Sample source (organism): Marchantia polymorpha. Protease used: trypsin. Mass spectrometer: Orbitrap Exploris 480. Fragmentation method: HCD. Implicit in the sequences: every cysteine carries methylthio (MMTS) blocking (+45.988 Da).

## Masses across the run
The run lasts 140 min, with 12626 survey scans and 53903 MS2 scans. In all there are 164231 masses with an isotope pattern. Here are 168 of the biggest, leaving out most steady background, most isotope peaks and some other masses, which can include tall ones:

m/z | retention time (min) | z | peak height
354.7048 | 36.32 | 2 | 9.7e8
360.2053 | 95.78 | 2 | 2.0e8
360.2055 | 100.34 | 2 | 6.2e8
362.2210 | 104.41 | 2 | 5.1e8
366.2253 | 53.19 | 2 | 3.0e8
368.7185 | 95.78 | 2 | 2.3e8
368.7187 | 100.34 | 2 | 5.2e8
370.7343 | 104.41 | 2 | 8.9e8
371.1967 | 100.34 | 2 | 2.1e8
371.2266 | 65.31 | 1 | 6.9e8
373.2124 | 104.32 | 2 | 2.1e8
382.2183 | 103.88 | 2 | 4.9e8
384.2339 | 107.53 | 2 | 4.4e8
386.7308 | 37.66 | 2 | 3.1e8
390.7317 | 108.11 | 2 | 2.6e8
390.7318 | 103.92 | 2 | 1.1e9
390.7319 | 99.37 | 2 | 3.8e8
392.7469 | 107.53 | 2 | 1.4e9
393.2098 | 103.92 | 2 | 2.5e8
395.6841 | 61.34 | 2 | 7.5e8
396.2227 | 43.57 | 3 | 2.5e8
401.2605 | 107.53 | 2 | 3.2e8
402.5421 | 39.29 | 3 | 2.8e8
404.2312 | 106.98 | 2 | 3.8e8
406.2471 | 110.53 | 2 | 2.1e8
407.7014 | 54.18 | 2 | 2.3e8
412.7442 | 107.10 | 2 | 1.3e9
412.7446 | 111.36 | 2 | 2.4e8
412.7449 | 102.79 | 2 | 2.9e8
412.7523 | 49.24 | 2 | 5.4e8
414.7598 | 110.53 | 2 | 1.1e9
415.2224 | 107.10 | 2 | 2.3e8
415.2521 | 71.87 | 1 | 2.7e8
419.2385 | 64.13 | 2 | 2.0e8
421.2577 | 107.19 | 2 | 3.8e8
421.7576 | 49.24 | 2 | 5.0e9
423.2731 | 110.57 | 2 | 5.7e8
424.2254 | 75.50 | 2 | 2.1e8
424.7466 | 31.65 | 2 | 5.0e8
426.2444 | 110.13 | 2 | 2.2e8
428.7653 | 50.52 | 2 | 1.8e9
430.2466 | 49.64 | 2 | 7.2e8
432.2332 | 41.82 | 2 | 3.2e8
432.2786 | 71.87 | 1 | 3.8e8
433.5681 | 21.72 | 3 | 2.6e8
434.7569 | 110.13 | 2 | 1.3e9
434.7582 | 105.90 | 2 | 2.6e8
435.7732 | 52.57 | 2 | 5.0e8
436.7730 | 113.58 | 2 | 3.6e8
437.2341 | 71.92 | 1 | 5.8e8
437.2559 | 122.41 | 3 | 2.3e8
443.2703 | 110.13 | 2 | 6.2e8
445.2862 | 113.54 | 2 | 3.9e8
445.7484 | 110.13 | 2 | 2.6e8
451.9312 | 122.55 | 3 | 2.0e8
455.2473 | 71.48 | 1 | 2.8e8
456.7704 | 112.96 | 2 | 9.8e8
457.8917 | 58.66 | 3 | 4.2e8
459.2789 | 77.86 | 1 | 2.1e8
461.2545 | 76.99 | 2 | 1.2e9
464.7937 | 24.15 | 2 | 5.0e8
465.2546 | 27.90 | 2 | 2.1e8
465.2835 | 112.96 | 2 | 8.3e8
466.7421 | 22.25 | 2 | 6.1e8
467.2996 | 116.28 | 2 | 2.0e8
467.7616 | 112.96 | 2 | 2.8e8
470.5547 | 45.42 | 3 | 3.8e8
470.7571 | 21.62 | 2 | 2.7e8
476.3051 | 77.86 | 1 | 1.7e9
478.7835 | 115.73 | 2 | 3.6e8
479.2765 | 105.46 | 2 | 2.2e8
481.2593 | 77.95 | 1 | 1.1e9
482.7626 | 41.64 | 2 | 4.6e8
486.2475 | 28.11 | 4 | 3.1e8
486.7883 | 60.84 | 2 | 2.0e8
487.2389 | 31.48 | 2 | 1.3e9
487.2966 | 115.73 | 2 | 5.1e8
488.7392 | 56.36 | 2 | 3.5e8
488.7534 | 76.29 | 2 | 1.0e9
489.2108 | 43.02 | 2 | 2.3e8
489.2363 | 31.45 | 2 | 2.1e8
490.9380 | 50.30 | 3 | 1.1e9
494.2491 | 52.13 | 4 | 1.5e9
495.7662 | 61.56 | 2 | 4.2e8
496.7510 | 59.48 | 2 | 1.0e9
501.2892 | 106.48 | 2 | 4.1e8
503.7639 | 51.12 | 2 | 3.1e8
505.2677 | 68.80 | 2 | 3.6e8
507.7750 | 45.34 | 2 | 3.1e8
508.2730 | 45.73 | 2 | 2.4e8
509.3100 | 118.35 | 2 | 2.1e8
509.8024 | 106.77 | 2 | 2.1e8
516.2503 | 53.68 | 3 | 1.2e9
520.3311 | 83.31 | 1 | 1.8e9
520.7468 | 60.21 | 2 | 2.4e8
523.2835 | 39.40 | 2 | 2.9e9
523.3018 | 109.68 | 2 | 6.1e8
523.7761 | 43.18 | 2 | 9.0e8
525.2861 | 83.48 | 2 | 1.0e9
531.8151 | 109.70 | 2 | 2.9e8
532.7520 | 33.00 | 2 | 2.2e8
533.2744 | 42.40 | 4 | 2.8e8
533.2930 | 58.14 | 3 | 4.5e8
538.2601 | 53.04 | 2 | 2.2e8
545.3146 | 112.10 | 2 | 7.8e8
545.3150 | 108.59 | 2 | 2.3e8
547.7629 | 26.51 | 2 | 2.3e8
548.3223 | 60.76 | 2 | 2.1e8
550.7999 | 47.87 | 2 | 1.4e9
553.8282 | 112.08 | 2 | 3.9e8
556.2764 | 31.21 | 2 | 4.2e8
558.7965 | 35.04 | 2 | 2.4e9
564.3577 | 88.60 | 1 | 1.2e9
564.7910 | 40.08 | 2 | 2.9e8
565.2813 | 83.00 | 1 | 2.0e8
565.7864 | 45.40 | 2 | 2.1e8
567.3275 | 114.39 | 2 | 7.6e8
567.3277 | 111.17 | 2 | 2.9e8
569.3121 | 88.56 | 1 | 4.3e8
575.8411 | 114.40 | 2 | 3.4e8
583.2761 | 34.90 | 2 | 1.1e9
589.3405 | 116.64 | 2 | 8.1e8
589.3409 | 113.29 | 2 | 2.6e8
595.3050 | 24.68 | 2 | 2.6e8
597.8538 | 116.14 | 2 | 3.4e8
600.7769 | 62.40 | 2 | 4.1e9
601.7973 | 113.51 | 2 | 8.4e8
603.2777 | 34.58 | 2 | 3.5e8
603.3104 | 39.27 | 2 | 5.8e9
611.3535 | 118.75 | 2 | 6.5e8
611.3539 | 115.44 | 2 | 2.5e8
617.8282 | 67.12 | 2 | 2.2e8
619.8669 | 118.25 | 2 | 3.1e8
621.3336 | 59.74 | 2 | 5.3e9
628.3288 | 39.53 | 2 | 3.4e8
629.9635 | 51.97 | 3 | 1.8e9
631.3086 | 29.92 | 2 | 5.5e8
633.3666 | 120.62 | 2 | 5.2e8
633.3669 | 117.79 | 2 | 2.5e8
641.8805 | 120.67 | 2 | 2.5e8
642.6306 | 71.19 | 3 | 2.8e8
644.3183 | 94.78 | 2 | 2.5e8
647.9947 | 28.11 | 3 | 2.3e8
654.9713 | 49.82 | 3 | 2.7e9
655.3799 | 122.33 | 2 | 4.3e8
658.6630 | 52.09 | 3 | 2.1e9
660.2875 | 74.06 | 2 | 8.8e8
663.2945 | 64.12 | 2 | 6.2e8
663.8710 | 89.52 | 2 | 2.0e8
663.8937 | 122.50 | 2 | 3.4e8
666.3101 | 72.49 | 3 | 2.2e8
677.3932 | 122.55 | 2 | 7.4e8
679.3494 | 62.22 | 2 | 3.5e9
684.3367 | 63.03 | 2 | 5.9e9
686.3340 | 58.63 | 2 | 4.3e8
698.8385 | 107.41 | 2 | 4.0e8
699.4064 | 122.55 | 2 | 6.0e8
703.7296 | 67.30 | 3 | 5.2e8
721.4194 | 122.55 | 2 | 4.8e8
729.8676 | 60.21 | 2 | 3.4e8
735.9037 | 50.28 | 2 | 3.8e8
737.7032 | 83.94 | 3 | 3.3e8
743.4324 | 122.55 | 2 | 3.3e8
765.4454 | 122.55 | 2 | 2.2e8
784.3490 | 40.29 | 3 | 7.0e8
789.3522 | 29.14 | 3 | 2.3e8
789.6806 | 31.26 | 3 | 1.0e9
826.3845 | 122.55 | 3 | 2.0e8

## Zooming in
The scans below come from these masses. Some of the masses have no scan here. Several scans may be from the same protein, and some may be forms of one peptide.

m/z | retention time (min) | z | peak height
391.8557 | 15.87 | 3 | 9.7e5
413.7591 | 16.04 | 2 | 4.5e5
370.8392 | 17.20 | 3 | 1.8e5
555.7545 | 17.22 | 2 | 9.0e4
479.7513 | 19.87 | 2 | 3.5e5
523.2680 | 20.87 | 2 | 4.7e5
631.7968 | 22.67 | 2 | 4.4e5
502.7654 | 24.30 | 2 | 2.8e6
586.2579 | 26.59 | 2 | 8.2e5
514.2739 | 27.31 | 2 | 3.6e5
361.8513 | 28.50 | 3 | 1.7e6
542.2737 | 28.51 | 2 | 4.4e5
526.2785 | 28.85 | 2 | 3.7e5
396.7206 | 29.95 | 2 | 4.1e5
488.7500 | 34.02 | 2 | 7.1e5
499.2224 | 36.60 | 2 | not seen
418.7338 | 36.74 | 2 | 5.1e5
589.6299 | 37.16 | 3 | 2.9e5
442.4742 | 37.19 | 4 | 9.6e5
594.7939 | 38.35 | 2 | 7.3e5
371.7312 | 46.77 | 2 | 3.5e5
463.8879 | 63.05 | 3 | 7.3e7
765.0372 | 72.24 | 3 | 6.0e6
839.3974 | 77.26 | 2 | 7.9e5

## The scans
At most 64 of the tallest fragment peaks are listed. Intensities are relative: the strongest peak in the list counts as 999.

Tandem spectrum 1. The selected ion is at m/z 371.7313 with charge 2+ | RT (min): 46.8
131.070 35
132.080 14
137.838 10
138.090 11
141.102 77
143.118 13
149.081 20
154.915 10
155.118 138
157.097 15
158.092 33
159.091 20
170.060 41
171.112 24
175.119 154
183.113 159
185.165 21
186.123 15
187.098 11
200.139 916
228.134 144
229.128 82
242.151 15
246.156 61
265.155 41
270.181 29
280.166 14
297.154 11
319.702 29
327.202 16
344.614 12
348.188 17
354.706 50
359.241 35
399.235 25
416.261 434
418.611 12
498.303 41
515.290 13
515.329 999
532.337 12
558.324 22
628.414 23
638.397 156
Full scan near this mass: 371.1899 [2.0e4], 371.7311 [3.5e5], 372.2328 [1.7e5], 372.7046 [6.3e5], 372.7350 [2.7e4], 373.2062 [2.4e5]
Proposed peptide: NIVGLAR, probability 99%
Fragment assignments:
143.118 internal GL-CO
157.097 internal VG
158.092 y1-NH3
171.112 internal GL
175.119 y1
200.139 a2
228.134 b2
229.128 y2-NH3
242.151 internal GLA
246.156 y2
270.181 internal IVG
327.202 b3
359.241 y3
399.235 y4-NH3
416.261 y4
498.303 y5-NH3
515.329 y5
628.414 y6

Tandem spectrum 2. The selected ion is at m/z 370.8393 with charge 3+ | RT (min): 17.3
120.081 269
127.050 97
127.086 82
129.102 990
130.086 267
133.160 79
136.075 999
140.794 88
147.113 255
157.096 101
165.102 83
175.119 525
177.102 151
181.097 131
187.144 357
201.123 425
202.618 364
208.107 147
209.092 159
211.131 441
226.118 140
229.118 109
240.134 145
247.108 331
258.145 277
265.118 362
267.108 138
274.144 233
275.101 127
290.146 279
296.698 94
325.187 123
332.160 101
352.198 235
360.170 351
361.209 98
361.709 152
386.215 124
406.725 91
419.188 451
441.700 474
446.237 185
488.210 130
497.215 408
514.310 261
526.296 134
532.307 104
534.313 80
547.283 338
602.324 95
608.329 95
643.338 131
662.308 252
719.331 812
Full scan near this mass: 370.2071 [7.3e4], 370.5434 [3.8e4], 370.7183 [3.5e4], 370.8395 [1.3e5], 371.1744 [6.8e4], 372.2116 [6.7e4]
Proposed peptide: VEYGDKEDR, probability 99%
Fragment assignments:
136.075 imm. Y
175.119 y1
201.123 a2
229.118 b2
240.134 internal KE-H2O
258.145 internal KE
274.144 y4++
290.146 y2
360.170 y6++
419.188 y3
441.700 y7++
497.215 y8-H2O++
547.283 y4
662.308 y5
719.331 y6

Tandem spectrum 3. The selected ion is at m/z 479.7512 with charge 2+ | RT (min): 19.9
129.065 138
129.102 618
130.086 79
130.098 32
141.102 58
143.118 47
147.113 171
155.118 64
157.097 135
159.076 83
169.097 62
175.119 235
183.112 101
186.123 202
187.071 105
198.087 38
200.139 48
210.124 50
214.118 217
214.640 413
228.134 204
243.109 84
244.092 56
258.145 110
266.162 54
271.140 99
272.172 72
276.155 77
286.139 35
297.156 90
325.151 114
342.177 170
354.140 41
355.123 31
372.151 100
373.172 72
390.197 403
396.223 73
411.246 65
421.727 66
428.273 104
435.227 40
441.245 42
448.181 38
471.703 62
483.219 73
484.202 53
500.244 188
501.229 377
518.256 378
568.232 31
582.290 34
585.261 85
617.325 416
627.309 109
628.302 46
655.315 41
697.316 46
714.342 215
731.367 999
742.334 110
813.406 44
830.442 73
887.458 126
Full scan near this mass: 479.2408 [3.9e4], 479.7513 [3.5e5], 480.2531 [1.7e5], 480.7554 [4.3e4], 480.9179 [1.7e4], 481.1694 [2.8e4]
Proposed peptide: AGVNVQNEK, probability 99%
Fragment assignments:
129.065 b2
129.102 y1-H2O
130.086 y1-NH3
147.113 y1
157.097 internal GV
186.123 internal VN-CO
200.139 a3
210.124 b3-H2O
214.118 internal VN
228.134 b3
243.109 internal QN
244.092 internal NE
258.145 y2-H2O
271.140 internal GVN
276.155 y2
325.151 b4-NH3
342.177 b4
354.140 internal QNE-H2O
372.151 internal QNE
373.172 y3-NH3
390.197 y3
435.227 y8-H2O++
441.245 b5
500.244 y4-H2O
501.229 y4-NH3
518.256 y4
617.325 y5
714.342 y6-NH3
731.367 y6
813.406 y7-NH3
830.442 y7
887.458 y8

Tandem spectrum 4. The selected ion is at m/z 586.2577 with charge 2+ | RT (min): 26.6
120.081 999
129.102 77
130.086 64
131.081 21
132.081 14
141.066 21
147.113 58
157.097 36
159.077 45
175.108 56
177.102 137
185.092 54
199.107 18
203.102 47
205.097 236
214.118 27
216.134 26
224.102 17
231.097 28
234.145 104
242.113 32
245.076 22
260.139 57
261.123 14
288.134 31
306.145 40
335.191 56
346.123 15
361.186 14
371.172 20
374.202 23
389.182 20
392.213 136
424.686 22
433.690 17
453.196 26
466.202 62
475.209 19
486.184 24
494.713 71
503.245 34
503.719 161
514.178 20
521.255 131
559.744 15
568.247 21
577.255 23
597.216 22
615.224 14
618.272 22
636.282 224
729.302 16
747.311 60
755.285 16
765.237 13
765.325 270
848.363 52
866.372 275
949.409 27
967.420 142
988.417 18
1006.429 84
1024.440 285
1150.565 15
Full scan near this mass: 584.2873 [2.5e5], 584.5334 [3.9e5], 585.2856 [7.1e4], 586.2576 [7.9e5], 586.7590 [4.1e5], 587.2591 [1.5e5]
Proposed peptide: FGTTEDEGTSK, probability 99%
Fragment assignments:
120.081 imm. F
129.102 y1-H2O
130.086 y1-NH3
131.081 internal GT-CO
141.066 internal GT-H2O
147.113 y1
159.077 internal GT
175.108 internal TT-CO
177.102 a2
185.092 internal TT-H2O
203.102 internal TT
205.097 b2
216.134 y2-H2O
231.097 internal TE
234.145 y2
245.076 internal ED
288.134 b3-H2O
306.145 b3
335.191 y3
346.123 internal TED
374.202 y4-H2O
389.182 b4-H2O
392.213 y4
424.686 y8-H2O++
433.690 y8++
475.209 y9-H2O++
503.245 y5-H2O
503.719 y10-H2O++
521.255 y5
577.255 prec-H2O++
618.272 y6-H2O
636.282 y6
747.311 y7-H2O
765.325 y7
848.363 y8-H2O
866.372 y8
949.409 y9-H2O
967.420 y9
1006.429 y10-H2O
1024.440 y10

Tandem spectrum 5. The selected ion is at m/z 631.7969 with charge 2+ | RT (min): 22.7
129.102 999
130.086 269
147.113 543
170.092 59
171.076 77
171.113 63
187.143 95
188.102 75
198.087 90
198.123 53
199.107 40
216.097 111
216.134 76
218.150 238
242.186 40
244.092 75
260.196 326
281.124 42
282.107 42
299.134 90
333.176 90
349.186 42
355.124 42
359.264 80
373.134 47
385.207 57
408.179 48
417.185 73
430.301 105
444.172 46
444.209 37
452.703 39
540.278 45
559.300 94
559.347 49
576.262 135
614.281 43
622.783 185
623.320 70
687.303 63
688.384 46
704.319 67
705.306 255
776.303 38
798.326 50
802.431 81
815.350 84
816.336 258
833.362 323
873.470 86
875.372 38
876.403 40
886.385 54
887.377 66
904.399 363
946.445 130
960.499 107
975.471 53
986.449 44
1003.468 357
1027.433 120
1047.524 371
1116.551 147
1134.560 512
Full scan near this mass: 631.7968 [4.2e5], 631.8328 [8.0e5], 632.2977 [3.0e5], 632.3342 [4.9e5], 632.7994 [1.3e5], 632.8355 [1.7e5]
Proposed peptide: QSTLQENEDAK, probability 99%
Fragment assignments:
129.102 y1-H2O
130.086 y1-NH3
147.113 y1
188.102 a2
198.087 b2-H2O
216.097 b2
218.150 y2
299.134 b3-H2O
333.176 y3
355.124 internal ENE-H2O
373.134 internal ENE
408.179 y7-H2O++
417.185 y7++
444.209 y4-H2O
540.278 b5-H2O
576.262 y5
705.306 y6
815.350 y7-H2O
816.336 y7-NH3
833.362 y7
946.445 y8
1027.433 b9-H2O
Another precursor seems to contribute: KSSSANEEAVLK (2+, m/z 631.83): b2 216.134, y2 260.196, y3 359.264, y4 430.301, y5 559.347, y6 688.384, b7 704.319, y7 802.431, y8 873.470, b9 904.399, y9 960.499, b10 1003.468, y10 1047.524, b11 1116.551, y11 1134.560

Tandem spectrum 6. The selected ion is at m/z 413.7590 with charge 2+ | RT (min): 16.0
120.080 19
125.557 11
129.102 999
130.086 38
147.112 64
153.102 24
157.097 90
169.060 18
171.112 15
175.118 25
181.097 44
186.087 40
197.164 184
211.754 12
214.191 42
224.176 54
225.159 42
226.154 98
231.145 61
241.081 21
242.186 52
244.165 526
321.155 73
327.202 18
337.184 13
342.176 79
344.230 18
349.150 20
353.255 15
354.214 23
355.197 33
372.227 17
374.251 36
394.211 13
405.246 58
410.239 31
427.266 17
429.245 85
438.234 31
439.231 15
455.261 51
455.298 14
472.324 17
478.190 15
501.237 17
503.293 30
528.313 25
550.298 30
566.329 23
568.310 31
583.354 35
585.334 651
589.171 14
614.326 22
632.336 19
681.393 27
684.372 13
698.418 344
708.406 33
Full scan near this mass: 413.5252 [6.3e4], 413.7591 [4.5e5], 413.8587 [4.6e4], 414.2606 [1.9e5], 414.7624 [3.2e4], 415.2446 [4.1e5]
Proposed peptide: KIGVGQPK, probability 99%
Fragment assignments:
129.102 y1-H2O
130.086 y1-NH3
147.112 y1
157.097 internal GV
171.112 internal IG
186.087 internal GQ
214.191 a2
224.176 b2-H2O
225.159 b2-NH3
226.154 y2-H2O
242.186 b2
244.165 y2
327.202 internal IGVG
342.176 internal GVGQ
354.214 y3-H2O
355.197 y3-NH3
372.227 y3
405.246 prec-NH3++
429.245 y4
455.298 b5
528.313 y5
566.329 b6-NH3
568.310 y6-NH3
583.354 b6
585.334 y6
681.393 y7-NH3
698.418 y7

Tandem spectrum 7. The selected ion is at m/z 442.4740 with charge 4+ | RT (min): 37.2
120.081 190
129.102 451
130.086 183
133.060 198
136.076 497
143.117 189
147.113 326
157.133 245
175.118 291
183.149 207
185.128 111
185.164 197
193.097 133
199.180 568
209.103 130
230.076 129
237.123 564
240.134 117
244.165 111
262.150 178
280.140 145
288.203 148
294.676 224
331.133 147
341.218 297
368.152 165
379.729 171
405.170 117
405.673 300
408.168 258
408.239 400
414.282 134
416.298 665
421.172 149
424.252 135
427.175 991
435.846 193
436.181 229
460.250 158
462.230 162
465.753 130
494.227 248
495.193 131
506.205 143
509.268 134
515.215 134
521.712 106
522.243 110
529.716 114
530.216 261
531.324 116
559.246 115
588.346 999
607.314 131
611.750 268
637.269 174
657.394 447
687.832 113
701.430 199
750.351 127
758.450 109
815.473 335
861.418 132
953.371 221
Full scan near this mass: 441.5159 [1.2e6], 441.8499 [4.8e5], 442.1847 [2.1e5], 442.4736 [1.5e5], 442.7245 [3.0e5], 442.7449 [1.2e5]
Proposed peptide: LAAHGGGADSDGGLGDLRK, probability 99%
Fragment assignments:
129.102 y1-H2O
130.086 y1-NH3
147.113 y1
157.133 a2
185.128 b2
230.076 internal DGG
280.140 internal AAH
294.676 y5++
379.729 y7++
408.239 y8++
416.298 y3
465.753 y9++
509.268 y10++
531.324 y4
588.346 y5
687.832 y15++
701.430 y6
750.351 b9
758.450 y7
815.473 y8

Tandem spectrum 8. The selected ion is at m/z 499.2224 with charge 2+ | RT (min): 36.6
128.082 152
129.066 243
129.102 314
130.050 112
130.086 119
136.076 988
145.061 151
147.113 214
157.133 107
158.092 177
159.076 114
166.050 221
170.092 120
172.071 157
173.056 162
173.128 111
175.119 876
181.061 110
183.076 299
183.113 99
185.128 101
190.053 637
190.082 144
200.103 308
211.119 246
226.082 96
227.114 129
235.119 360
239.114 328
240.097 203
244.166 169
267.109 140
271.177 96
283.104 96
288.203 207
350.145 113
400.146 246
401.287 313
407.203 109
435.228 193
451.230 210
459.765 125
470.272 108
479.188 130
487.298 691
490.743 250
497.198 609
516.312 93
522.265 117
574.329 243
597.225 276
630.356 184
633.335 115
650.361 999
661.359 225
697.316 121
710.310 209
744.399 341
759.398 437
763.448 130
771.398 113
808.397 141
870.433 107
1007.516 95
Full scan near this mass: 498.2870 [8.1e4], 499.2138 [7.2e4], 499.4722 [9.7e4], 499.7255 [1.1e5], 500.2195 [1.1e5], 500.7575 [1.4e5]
Proposed peptide: (+42.01)-M(+15.99)M(+15.99)SSAQLR, probability 90%
Fragment assignments:
158.092 y1-NH3
175.119 y1
190.053 b1
271.177 y2-NH3
288.203 y2
470.272 y4-NH3
487.298 y4
574.329 y5
661.359 y6
744.399 y7-CH4SO
808.397 y7

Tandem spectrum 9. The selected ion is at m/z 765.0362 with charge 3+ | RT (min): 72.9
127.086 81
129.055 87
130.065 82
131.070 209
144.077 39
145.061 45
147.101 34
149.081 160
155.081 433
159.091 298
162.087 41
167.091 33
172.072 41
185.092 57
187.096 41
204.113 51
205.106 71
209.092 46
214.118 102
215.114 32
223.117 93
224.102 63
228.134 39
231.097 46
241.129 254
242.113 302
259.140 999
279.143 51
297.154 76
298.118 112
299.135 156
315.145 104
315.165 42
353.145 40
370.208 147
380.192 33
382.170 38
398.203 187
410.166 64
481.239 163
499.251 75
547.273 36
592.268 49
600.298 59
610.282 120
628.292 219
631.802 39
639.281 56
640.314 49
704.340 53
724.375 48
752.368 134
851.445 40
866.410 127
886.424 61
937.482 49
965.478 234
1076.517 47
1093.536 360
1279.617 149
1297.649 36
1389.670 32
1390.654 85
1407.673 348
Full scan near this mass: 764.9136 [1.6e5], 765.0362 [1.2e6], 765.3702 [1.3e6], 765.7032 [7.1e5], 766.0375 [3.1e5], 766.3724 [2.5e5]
Proposed peptide: no confident match

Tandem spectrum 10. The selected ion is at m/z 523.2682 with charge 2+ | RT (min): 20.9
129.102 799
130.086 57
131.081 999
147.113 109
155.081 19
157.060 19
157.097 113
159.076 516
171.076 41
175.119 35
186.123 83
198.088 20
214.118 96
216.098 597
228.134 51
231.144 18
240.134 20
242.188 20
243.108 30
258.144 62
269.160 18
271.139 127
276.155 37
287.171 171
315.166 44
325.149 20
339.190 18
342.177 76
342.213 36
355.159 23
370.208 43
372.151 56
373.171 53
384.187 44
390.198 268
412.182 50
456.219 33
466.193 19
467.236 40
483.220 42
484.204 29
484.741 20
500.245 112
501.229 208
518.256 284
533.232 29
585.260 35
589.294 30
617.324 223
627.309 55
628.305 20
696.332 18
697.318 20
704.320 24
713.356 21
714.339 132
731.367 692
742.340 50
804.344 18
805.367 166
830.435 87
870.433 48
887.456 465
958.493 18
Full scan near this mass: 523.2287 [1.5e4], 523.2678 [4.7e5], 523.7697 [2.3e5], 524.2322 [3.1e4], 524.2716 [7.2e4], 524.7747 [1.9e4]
Relative to scan 3, the neutral mass is about 87.03 Da heavier. The peaks in common include that scan's y1, y2, y3, y4, y5, y6, y7 and y8. Shifted by that mass: that scan's b2 to 216.098 (b3 here), b3 to 315.166 (b4 here).
Proposed peptide: SAGVNVQNEK, probability 99%
Fragment assignments:
129.102 y1-H2O
130.086 y1-NH3
131.081 a2
147.113 y1
157.097 internal GV
159.076 b2
186.123 internal VN-CO
198.088 b3-H2O
214.118 internal VN
216.098 b3
228.134 internal VQ
243.108 internal QN
258.144 y2-H2O
271.139 internal GVN
276.155 y2
287.171 a4
315.166 b4
342.177 internal NVQ
370.208 internal GVNV
372.151 internal QNE
373.171 y3-NH3
390.198 y3
412.182 b5-NH3
456.219 internal NVQN
500.245 y4-H2O
501.229 y4-NH3
518.256 y4
617.324 y5
713.356 y6-H2O
714.339 y6-NH3
731.367 y6
830.435 y7
870.433 y8-NH3
887.456 y8
958.493 y9

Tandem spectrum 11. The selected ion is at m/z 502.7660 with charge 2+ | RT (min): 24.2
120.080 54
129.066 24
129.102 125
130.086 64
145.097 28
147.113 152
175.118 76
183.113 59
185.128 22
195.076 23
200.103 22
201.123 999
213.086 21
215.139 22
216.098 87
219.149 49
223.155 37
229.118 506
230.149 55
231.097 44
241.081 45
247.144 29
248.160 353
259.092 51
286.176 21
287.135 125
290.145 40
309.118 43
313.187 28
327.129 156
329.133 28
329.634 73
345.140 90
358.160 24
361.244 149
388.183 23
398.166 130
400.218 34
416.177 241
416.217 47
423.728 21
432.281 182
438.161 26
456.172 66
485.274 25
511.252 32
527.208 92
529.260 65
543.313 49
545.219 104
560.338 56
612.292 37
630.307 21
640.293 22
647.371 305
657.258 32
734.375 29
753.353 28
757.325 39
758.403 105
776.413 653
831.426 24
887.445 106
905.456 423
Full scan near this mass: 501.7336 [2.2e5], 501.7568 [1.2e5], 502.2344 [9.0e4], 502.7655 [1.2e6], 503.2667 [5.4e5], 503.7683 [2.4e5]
Proposed peptide: VEESQAITK, probability 99%
Fragment assignments:
129.102 y1-H2O
130.086 y1-NH3
147.113 y1
185.128 internal AI
200.103 internal QA
201.123 a2
215.139 internal IT
216.098 internal SQ
229.118 b2
230.149 y2-H2O
231.097 internal EE-CO
241.081 internal EE-H2O
248.160 y2
259.092 internal EE
286.176 internal AIT
287.135 internal SQA
313.187 internal QAI
327.129 internal ESQ-H2O
345.140 internal ESQ
358.160 b3
361.244 y3
400.218 internal SQAI
416.177 internal ESQA
432.281 y4
543.313 y5-NH3
560.338 y5
647.371 y6
758.403 y7-H2O
776.413 y7
887.445 y8-H2O
905.456 y8

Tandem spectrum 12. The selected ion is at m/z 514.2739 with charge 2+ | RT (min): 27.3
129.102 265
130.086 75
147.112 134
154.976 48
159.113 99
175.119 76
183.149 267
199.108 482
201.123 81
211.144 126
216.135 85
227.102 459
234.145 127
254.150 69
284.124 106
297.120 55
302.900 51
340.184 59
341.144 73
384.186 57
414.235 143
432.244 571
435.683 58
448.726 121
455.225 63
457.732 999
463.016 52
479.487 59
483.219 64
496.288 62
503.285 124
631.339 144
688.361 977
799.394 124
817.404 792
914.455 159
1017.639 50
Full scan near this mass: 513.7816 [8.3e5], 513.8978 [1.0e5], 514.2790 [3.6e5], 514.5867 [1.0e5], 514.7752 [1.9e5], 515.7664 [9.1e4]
Proposed peptide: LPEGGAAPTSK, probability 99%
Fragment assignments:
129.102 y1-H2O
130.086 y1-NH3
147.112 y1
183.149 a2
199.108 internal PT
211.144 b2
216.135 y2-H2O
227.102 internal PE
234.145 y2
284.124 internal PEG
340.184 b3
341.144 internal PEGG
414.235 y4-H2O
432.244 y4
448.726 y10-H2O++
457.732 y10++
483.219 internal PEGGAA
503.285 y5
631.339 y7
688.361 y8
799.394 y9-H2O
817.404 y9
914.455 y10

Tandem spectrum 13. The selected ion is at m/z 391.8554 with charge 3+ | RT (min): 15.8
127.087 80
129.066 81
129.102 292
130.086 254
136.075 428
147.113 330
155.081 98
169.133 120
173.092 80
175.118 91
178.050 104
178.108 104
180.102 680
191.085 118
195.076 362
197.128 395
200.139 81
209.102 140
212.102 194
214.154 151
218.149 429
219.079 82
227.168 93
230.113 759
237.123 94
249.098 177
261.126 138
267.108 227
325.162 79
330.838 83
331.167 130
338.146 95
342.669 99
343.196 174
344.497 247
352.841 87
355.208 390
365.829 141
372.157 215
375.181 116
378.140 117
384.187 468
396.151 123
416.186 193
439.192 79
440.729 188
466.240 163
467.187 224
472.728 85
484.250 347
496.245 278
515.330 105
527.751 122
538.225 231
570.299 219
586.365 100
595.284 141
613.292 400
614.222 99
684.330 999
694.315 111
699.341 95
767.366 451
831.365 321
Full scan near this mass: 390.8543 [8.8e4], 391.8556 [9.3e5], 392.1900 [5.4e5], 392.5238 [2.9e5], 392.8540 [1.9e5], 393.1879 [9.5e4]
Proposed peptide: TQIM(+15.99)AEEHAK, probability 99%
Fragment assignments:
129.102 y1-H2O
130.086 y1-NH3
147.113 y1
178.108 y3++
191.085 internal M(+15.99)A-CO
200.139 y2-H2O
209.102 internal HA
212.102 b2-H2O
218.149 y2
219.079 internal M(+15.99)A
230.113 b2
249.098 internal EH-H2O
261.126 internal IM(+15.99)
267.108 internal EH
338.146 internal EHA
342.669 y6++
343.196 b3
355.208 y3
378.140 internal EEH-H2O
384.187 y7-CH4SO++
396.151 internal EEH
416.186 y7++
440.729 y8-CH4SO++
466.240 y4-H2O
467.187 internal AEEH
472.728 y8++
484.250 y4
527.751 y9-H2O++
595.284 y5-H2O
613.292 y5
684.330 y6
767.366 y7-CH4SO
831.365 y7

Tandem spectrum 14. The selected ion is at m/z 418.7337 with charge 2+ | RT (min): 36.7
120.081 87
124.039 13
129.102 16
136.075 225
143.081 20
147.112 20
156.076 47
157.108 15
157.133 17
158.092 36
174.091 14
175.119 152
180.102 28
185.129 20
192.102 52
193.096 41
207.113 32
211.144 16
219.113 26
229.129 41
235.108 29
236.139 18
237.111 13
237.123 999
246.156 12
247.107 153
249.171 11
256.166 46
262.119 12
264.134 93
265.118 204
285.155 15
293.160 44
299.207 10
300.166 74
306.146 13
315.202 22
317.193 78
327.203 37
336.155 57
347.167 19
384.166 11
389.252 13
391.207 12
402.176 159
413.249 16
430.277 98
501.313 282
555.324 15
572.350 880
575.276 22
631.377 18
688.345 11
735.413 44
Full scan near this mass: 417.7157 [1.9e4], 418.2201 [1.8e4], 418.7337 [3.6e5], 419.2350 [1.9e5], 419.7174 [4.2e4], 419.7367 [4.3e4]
Proposed peptide: TYAAIAAR, probability 99%
Fragment assignments:
136.075 imm. Y
143.081 internal AA
157.108 y1-H2O
157.133 internal AI-CO
158.092 y1-NH3
175.119 y1
185.129 internal AI
207.113 internal YA-CO
229.129 y2-NH3
235.108 internal YA
237.123 a2
246.156 y2
247.107 b2-H2O
256.166 internal AAI
265.118 b2
300.166 y3-NH3
306.146 internal YAA
317.193 y3
327.203 internal AAIA
336.155 b3
413.249 y4-NH3
430.277 y4
501.313 y5
555.324 y6-NH3
572.350 y6
735.413 y7

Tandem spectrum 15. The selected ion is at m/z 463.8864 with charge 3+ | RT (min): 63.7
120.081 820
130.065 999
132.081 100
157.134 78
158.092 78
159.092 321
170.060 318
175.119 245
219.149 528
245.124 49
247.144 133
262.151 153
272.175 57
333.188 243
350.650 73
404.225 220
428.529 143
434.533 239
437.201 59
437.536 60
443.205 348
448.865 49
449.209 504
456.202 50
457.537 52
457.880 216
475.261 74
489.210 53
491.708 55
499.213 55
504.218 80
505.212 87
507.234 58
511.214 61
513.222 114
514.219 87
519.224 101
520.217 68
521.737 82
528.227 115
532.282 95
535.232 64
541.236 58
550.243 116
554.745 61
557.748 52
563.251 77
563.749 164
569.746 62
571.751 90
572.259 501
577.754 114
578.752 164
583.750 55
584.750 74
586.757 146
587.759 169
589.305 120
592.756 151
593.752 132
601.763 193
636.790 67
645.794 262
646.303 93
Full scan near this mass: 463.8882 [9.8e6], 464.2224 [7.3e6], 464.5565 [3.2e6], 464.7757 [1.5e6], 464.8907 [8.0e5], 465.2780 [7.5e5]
Proposed peptide: no confident match

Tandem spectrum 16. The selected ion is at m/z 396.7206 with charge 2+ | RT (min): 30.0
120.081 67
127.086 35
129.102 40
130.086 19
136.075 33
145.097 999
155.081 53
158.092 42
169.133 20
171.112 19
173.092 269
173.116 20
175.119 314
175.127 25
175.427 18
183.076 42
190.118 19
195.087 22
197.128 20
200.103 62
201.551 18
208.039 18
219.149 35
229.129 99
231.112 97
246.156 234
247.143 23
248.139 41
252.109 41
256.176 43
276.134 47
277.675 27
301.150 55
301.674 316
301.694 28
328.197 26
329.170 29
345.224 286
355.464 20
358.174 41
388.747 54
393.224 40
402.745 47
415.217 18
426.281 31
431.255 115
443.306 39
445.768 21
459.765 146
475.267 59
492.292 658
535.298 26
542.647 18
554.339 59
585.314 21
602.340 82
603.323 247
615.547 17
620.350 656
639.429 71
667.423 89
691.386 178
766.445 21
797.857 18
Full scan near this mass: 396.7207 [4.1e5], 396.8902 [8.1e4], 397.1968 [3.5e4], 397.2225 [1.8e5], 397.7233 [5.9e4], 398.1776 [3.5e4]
Proposed peptide: TAQFVAR, probability 99%
Fragment assignments:
120.081 imm. F
145.097 a2
155.081 b2-H2O
158.092 y1-NH3
171.112 internal VA
173.092 b2
175.119 y1
200.103 internal AQ
219.149 internal FV-CO
229.129 y2-NH3
246.156 y2
247.143 internal FV
248.139 internal QF-CO
276.134 internal QF
301.150 b3
328.197 y3-NH3
345.224 y3
475.267 y4-NH3
492.292 y4
603.323 y5-NH3
620.350 y5
691.386 y6

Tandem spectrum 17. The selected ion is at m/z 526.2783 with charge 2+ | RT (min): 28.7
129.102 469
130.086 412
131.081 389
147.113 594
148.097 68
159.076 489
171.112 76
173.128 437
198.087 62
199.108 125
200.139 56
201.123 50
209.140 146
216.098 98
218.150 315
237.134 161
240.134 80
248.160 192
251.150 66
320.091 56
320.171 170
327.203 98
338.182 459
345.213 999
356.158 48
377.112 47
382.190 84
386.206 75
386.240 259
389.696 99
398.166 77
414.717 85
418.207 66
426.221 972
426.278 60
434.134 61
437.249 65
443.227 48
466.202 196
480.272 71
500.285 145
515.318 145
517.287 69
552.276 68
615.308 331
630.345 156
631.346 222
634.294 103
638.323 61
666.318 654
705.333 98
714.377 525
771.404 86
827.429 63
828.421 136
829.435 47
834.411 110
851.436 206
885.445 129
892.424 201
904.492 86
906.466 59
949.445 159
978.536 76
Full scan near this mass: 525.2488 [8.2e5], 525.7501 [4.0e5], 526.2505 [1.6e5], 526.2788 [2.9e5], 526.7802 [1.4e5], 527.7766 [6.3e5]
Proposed peptide: SLHVDNPAAK, probability 99%
Fragment assignments:
129.102 y1-H2O
130.086 y1-NH3
147.113 y1
173.128 a2
200.139 y2-H2O
201.123 b2
209.140 internal HV-CO
218.150 y2
237.134 internal HV
240.134 internal PAA
251.150 internal LH
320.171 b3-H2O
338.182 b3
382.190 b7++
386.240 y4
398.166 internal DNPA
426.221 y8++
437.249 b4
466.202 internal HVDN
500.285 y5
552.276 b5
615.308 y6
638.323 a6
666.318 b6
714.377 y7
834.411 b8
851.436 y8
Another precursor seems to contribute: TGGGM(+15.99)DGLPTK (2+, m/z 525.25): b2 159.076, b3 216.098, y2 248.160, y3 345.213, y5 515.318, y6 630.345

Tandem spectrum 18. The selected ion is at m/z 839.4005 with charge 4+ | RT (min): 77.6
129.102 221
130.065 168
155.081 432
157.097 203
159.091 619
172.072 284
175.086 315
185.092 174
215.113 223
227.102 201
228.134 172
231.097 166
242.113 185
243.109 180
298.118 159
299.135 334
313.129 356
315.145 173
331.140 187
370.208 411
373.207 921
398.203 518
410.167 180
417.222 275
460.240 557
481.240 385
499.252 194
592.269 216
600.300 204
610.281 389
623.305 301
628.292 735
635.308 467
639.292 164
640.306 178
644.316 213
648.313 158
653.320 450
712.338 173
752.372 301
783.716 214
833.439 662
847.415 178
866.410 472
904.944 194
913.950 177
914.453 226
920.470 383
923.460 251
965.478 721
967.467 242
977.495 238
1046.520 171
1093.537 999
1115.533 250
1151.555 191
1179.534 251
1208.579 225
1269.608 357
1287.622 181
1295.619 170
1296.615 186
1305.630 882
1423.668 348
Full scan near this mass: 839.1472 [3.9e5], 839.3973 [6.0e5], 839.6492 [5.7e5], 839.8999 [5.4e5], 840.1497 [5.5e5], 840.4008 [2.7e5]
Proposed peptide: unknown

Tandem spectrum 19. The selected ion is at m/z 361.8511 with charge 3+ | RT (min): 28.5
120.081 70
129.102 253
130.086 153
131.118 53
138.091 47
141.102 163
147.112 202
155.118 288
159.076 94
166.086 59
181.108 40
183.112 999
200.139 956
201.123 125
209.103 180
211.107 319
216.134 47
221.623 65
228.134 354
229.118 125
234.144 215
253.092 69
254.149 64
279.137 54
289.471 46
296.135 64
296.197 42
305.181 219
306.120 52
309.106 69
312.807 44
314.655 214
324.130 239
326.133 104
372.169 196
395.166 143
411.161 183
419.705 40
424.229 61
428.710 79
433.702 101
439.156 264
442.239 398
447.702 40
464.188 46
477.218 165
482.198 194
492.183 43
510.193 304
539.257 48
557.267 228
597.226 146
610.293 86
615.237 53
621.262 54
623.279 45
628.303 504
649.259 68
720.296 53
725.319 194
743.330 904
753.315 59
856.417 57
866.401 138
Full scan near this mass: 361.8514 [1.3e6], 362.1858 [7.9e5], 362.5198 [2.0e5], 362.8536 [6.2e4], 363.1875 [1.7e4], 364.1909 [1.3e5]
Proposed peptide: LNLDADHASK, probability 99%
Fragment assignments:
129.102 y1-H2O
130.086 y1-NH3
147.112 y1
159.076 internal AS
181.108 internal HA-CO
200.139 a2
201.123 internal LD-CO
209.103 internal HA
211.107 b2-NH3
216.134 y2-H2O
221.623 y4++
228.134 b2
229.118 internal LD
234.144 y2
253.092 internal DH
279.137 y5++
296.135 internal HAS
305.181 y3
314.655 y6++
324.130 internal ADH
372.169 y7++
395.166 internal ADHA
411.161 internal DHAS
419.705 y8-H2O++
424.229 y4-H2O
428.710 y8++
439.156 internal DADH
442.239 y4
477.218 y9-NH3++
539.257 y5-H2O
557.267 y5
610.293 y6-H2O
628.303 y6
725.319 y7-H2O
743.330 y7
856.417 y8

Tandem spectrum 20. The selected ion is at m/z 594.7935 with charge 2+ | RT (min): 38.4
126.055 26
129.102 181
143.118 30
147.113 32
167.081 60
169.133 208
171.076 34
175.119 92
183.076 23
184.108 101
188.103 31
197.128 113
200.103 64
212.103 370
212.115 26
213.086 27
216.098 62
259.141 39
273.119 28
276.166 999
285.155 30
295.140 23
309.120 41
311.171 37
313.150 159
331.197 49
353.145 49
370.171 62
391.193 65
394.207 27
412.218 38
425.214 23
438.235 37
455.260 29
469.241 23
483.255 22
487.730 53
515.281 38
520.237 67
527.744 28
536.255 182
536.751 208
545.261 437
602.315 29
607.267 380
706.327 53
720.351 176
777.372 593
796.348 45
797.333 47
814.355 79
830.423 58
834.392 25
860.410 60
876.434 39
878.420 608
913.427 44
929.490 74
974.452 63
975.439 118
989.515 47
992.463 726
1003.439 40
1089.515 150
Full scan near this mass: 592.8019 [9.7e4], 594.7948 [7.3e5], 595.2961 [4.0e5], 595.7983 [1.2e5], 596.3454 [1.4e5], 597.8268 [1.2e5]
Proposed peptide: VPNTGLSEDTR, probability 99%
Fragment assignments:
169.133 a2
175.119 y1
184.108 internal PN-CO
188.103 internal NT-CO
197.128 b2
212.103 internal PN
216.098 internal NT
259.141 y2-NH3
273.119 internal NTG
276.166 y2
295.140 internal PNT-H2O
311.171 b3
313.150 internal PNT
370.171 internal PNTG
391.193 y3
394.207 b4-H2O
412.218 b4
469.241 b5
483.255 internal PNTGL
487.730 y9-H2O++
520.237 y4
536.255 y10-H2O++
536.751 y10-NH3++
545.261 y10++
607.267 y5
720.351 y6
777.372 y7
860.410 y8-H2O
878.420 y8
913.427 b9
974.452 y9-H2O
975.439 y9-NH3
992.463 y9
1089.515 y10

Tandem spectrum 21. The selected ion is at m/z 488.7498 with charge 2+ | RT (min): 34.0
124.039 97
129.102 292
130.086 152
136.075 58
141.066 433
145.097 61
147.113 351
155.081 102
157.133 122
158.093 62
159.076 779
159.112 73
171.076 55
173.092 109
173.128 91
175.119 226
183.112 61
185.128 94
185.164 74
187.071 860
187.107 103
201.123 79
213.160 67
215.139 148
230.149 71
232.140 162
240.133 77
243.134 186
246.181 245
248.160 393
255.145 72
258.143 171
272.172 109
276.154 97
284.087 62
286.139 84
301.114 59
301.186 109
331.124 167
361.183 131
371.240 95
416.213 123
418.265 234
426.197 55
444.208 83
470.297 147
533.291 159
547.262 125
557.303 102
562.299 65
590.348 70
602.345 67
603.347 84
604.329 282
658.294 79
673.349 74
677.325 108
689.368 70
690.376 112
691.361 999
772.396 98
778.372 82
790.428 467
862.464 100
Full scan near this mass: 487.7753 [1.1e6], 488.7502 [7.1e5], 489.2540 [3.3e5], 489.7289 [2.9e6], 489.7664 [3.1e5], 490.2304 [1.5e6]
Proposed peptide: GEVSADGITK, probability 99%
Fragment assignments:
129.102 y1-H2O
130.086 y1-NH3
147.113 y1
159.076 a2
159.112 internal VS-CO
187.071 b2
187.107 internal VS
215.139 internal IT
230.149 y2-H2O
248.160 y2
258.143 a3
286.139 b3
331.124 internal SADG
416.213 a5
418.265 y4
426.197 b5-H2O
444.208 b5
533.291 y5
604.329 y6
673.349 y7-H2O
691.361 y7
790.428 y8
Another precursor seems to contribute: EATDNFGPK (2+, m/z 489.73): y3 301.186, y5 562.299, y6 677.325, y7 778.372

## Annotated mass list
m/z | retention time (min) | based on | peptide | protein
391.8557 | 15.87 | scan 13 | TQIM(+15.99)AEEHAK | DNA-repair protein Xrcc1 N-terminal domain-containing protein (A0AAF6BHW3)
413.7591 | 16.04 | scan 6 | KIGVGQPK | T-complex protein 1 subunit beta (A0A176VTZ8)
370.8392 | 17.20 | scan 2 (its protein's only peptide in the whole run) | VEYGDKEDR | S1 motif domain-containing protein (A0A176VSC3) (rests on one peptide)
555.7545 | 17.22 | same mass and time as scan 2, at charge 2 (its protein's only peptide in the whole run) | VEYGDKEDR | S1 motif domain-containing protein (A0A176VSC3) (rests on one peptide)
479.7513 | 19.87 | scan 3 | AGVNVQNEK | Rubisco LSMT substrate-binding domain-containing protein (A0A176WC59)
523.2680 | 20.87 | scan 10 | SAGVNVQNEK | Rubisco LSMT substrate-binding domain-containing protein (A0A176WC59)
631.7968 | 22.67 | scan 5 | QSTLQENEDAK | Rubisco LSMT substrate-binding domain-containing protein (A0A176WC59)
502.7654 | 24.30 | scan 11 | VEESQAITK | CRAL-TRIO domain-containing protein (A0A176WP44)
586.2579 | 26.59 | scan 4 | FGTTEDEGTSK | DNA-repair protein Xrcc1 N-terminal domain-containing protein (A0AAF6BHW3)
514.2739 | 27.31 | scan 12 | LPEGGAAPTSK | Splicing factor 3A subunit 1 (A0A176W0I9)
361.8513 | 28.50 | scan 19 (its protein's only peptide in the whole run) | LNLDADHASK | Uncharacterized protein (A0AAF6B5H7) (rests on one peptide)
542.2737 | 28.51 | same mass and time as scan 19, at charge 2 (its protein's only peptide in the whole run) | LNLDADHASK | Uncharacterized protein (A0AAF6B5H7) (rests on one peptide)
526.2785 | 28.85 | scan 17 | SLHVDNPAAK | T-complex protein 1 subunit beta (A0A176VTZ8)
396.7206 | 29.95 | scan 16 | TAQFVAR | Splicing factor 3A subunit 1 (A0A176W0I9)
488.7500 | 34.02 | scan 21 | GEVSADGITK | DNA-repair protein Xrcc1 N-terminal domain-containing protein (A0AAF6BHW3)
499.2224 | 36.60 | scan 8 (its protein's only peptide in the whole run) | (+42.01)-M(+15.99)M(+15.99)SSAQLR | UBC core domain-containing protein (A0A176VS88) (rests on one peptide)
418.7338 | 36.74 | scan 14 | TYAAIAAR | DNA-repair protein Xrcc1 N-terminal domain-containing protein (A0AAF6BHW3)
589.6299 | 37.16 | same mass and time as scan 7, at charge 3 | LAAHGGGADSDGGLGDLRK | G domain-containing protein (A0A176VCC6)
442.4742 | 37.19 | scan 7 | LAAHGGGADSDGGLGDLRK | G domain-containing protein (A0A176VCC6)
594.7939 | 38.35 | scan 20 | VPNTGLSEDTR | PRONE domain-containing protein (A0A176WSJ4)
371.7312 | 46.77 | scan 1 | NIVGLAR | Splicing factor 3A subunit 1 (A0A176W0I9)
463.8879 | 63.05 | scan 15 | unassigned | -
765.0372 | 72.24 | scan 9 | unassigned | -
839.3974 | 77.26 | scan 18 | unassigned | -

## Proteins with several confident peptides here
- Scans 1, 12 and 16: 3 peptides of Splicing factor 3A subunit 1 (AXG93_4542s1050, A0A176W0I9). These scans cover residues 74-80, 142-152 and 468-474 of its 807 residues.
- Scans 3, 5 and 10: 3 peptides of Rubisco LSMT substrate-binding domain-containing protein (AXG93_4876s1110, A0A176WC59). These scans cover residues 84-93 and 97-107 of its 545 residues.
- Scans 4, 13, 14 and 21: 4 peptides of DNA-repair protein Xrcc1 N-terminal domain-containing protein (Mp_5g13240, A0AAF6BHW3). These scans cover residues 676-696 and 1982-1999 of its 2257 residues.
- Scans 6 and 17: 2 peptides of T-complex protein 1 subunit beta (AXG93_1217s1050, A0A176VTZ8). These scans cover residues 119-128 and 269-276 of its 578 residues.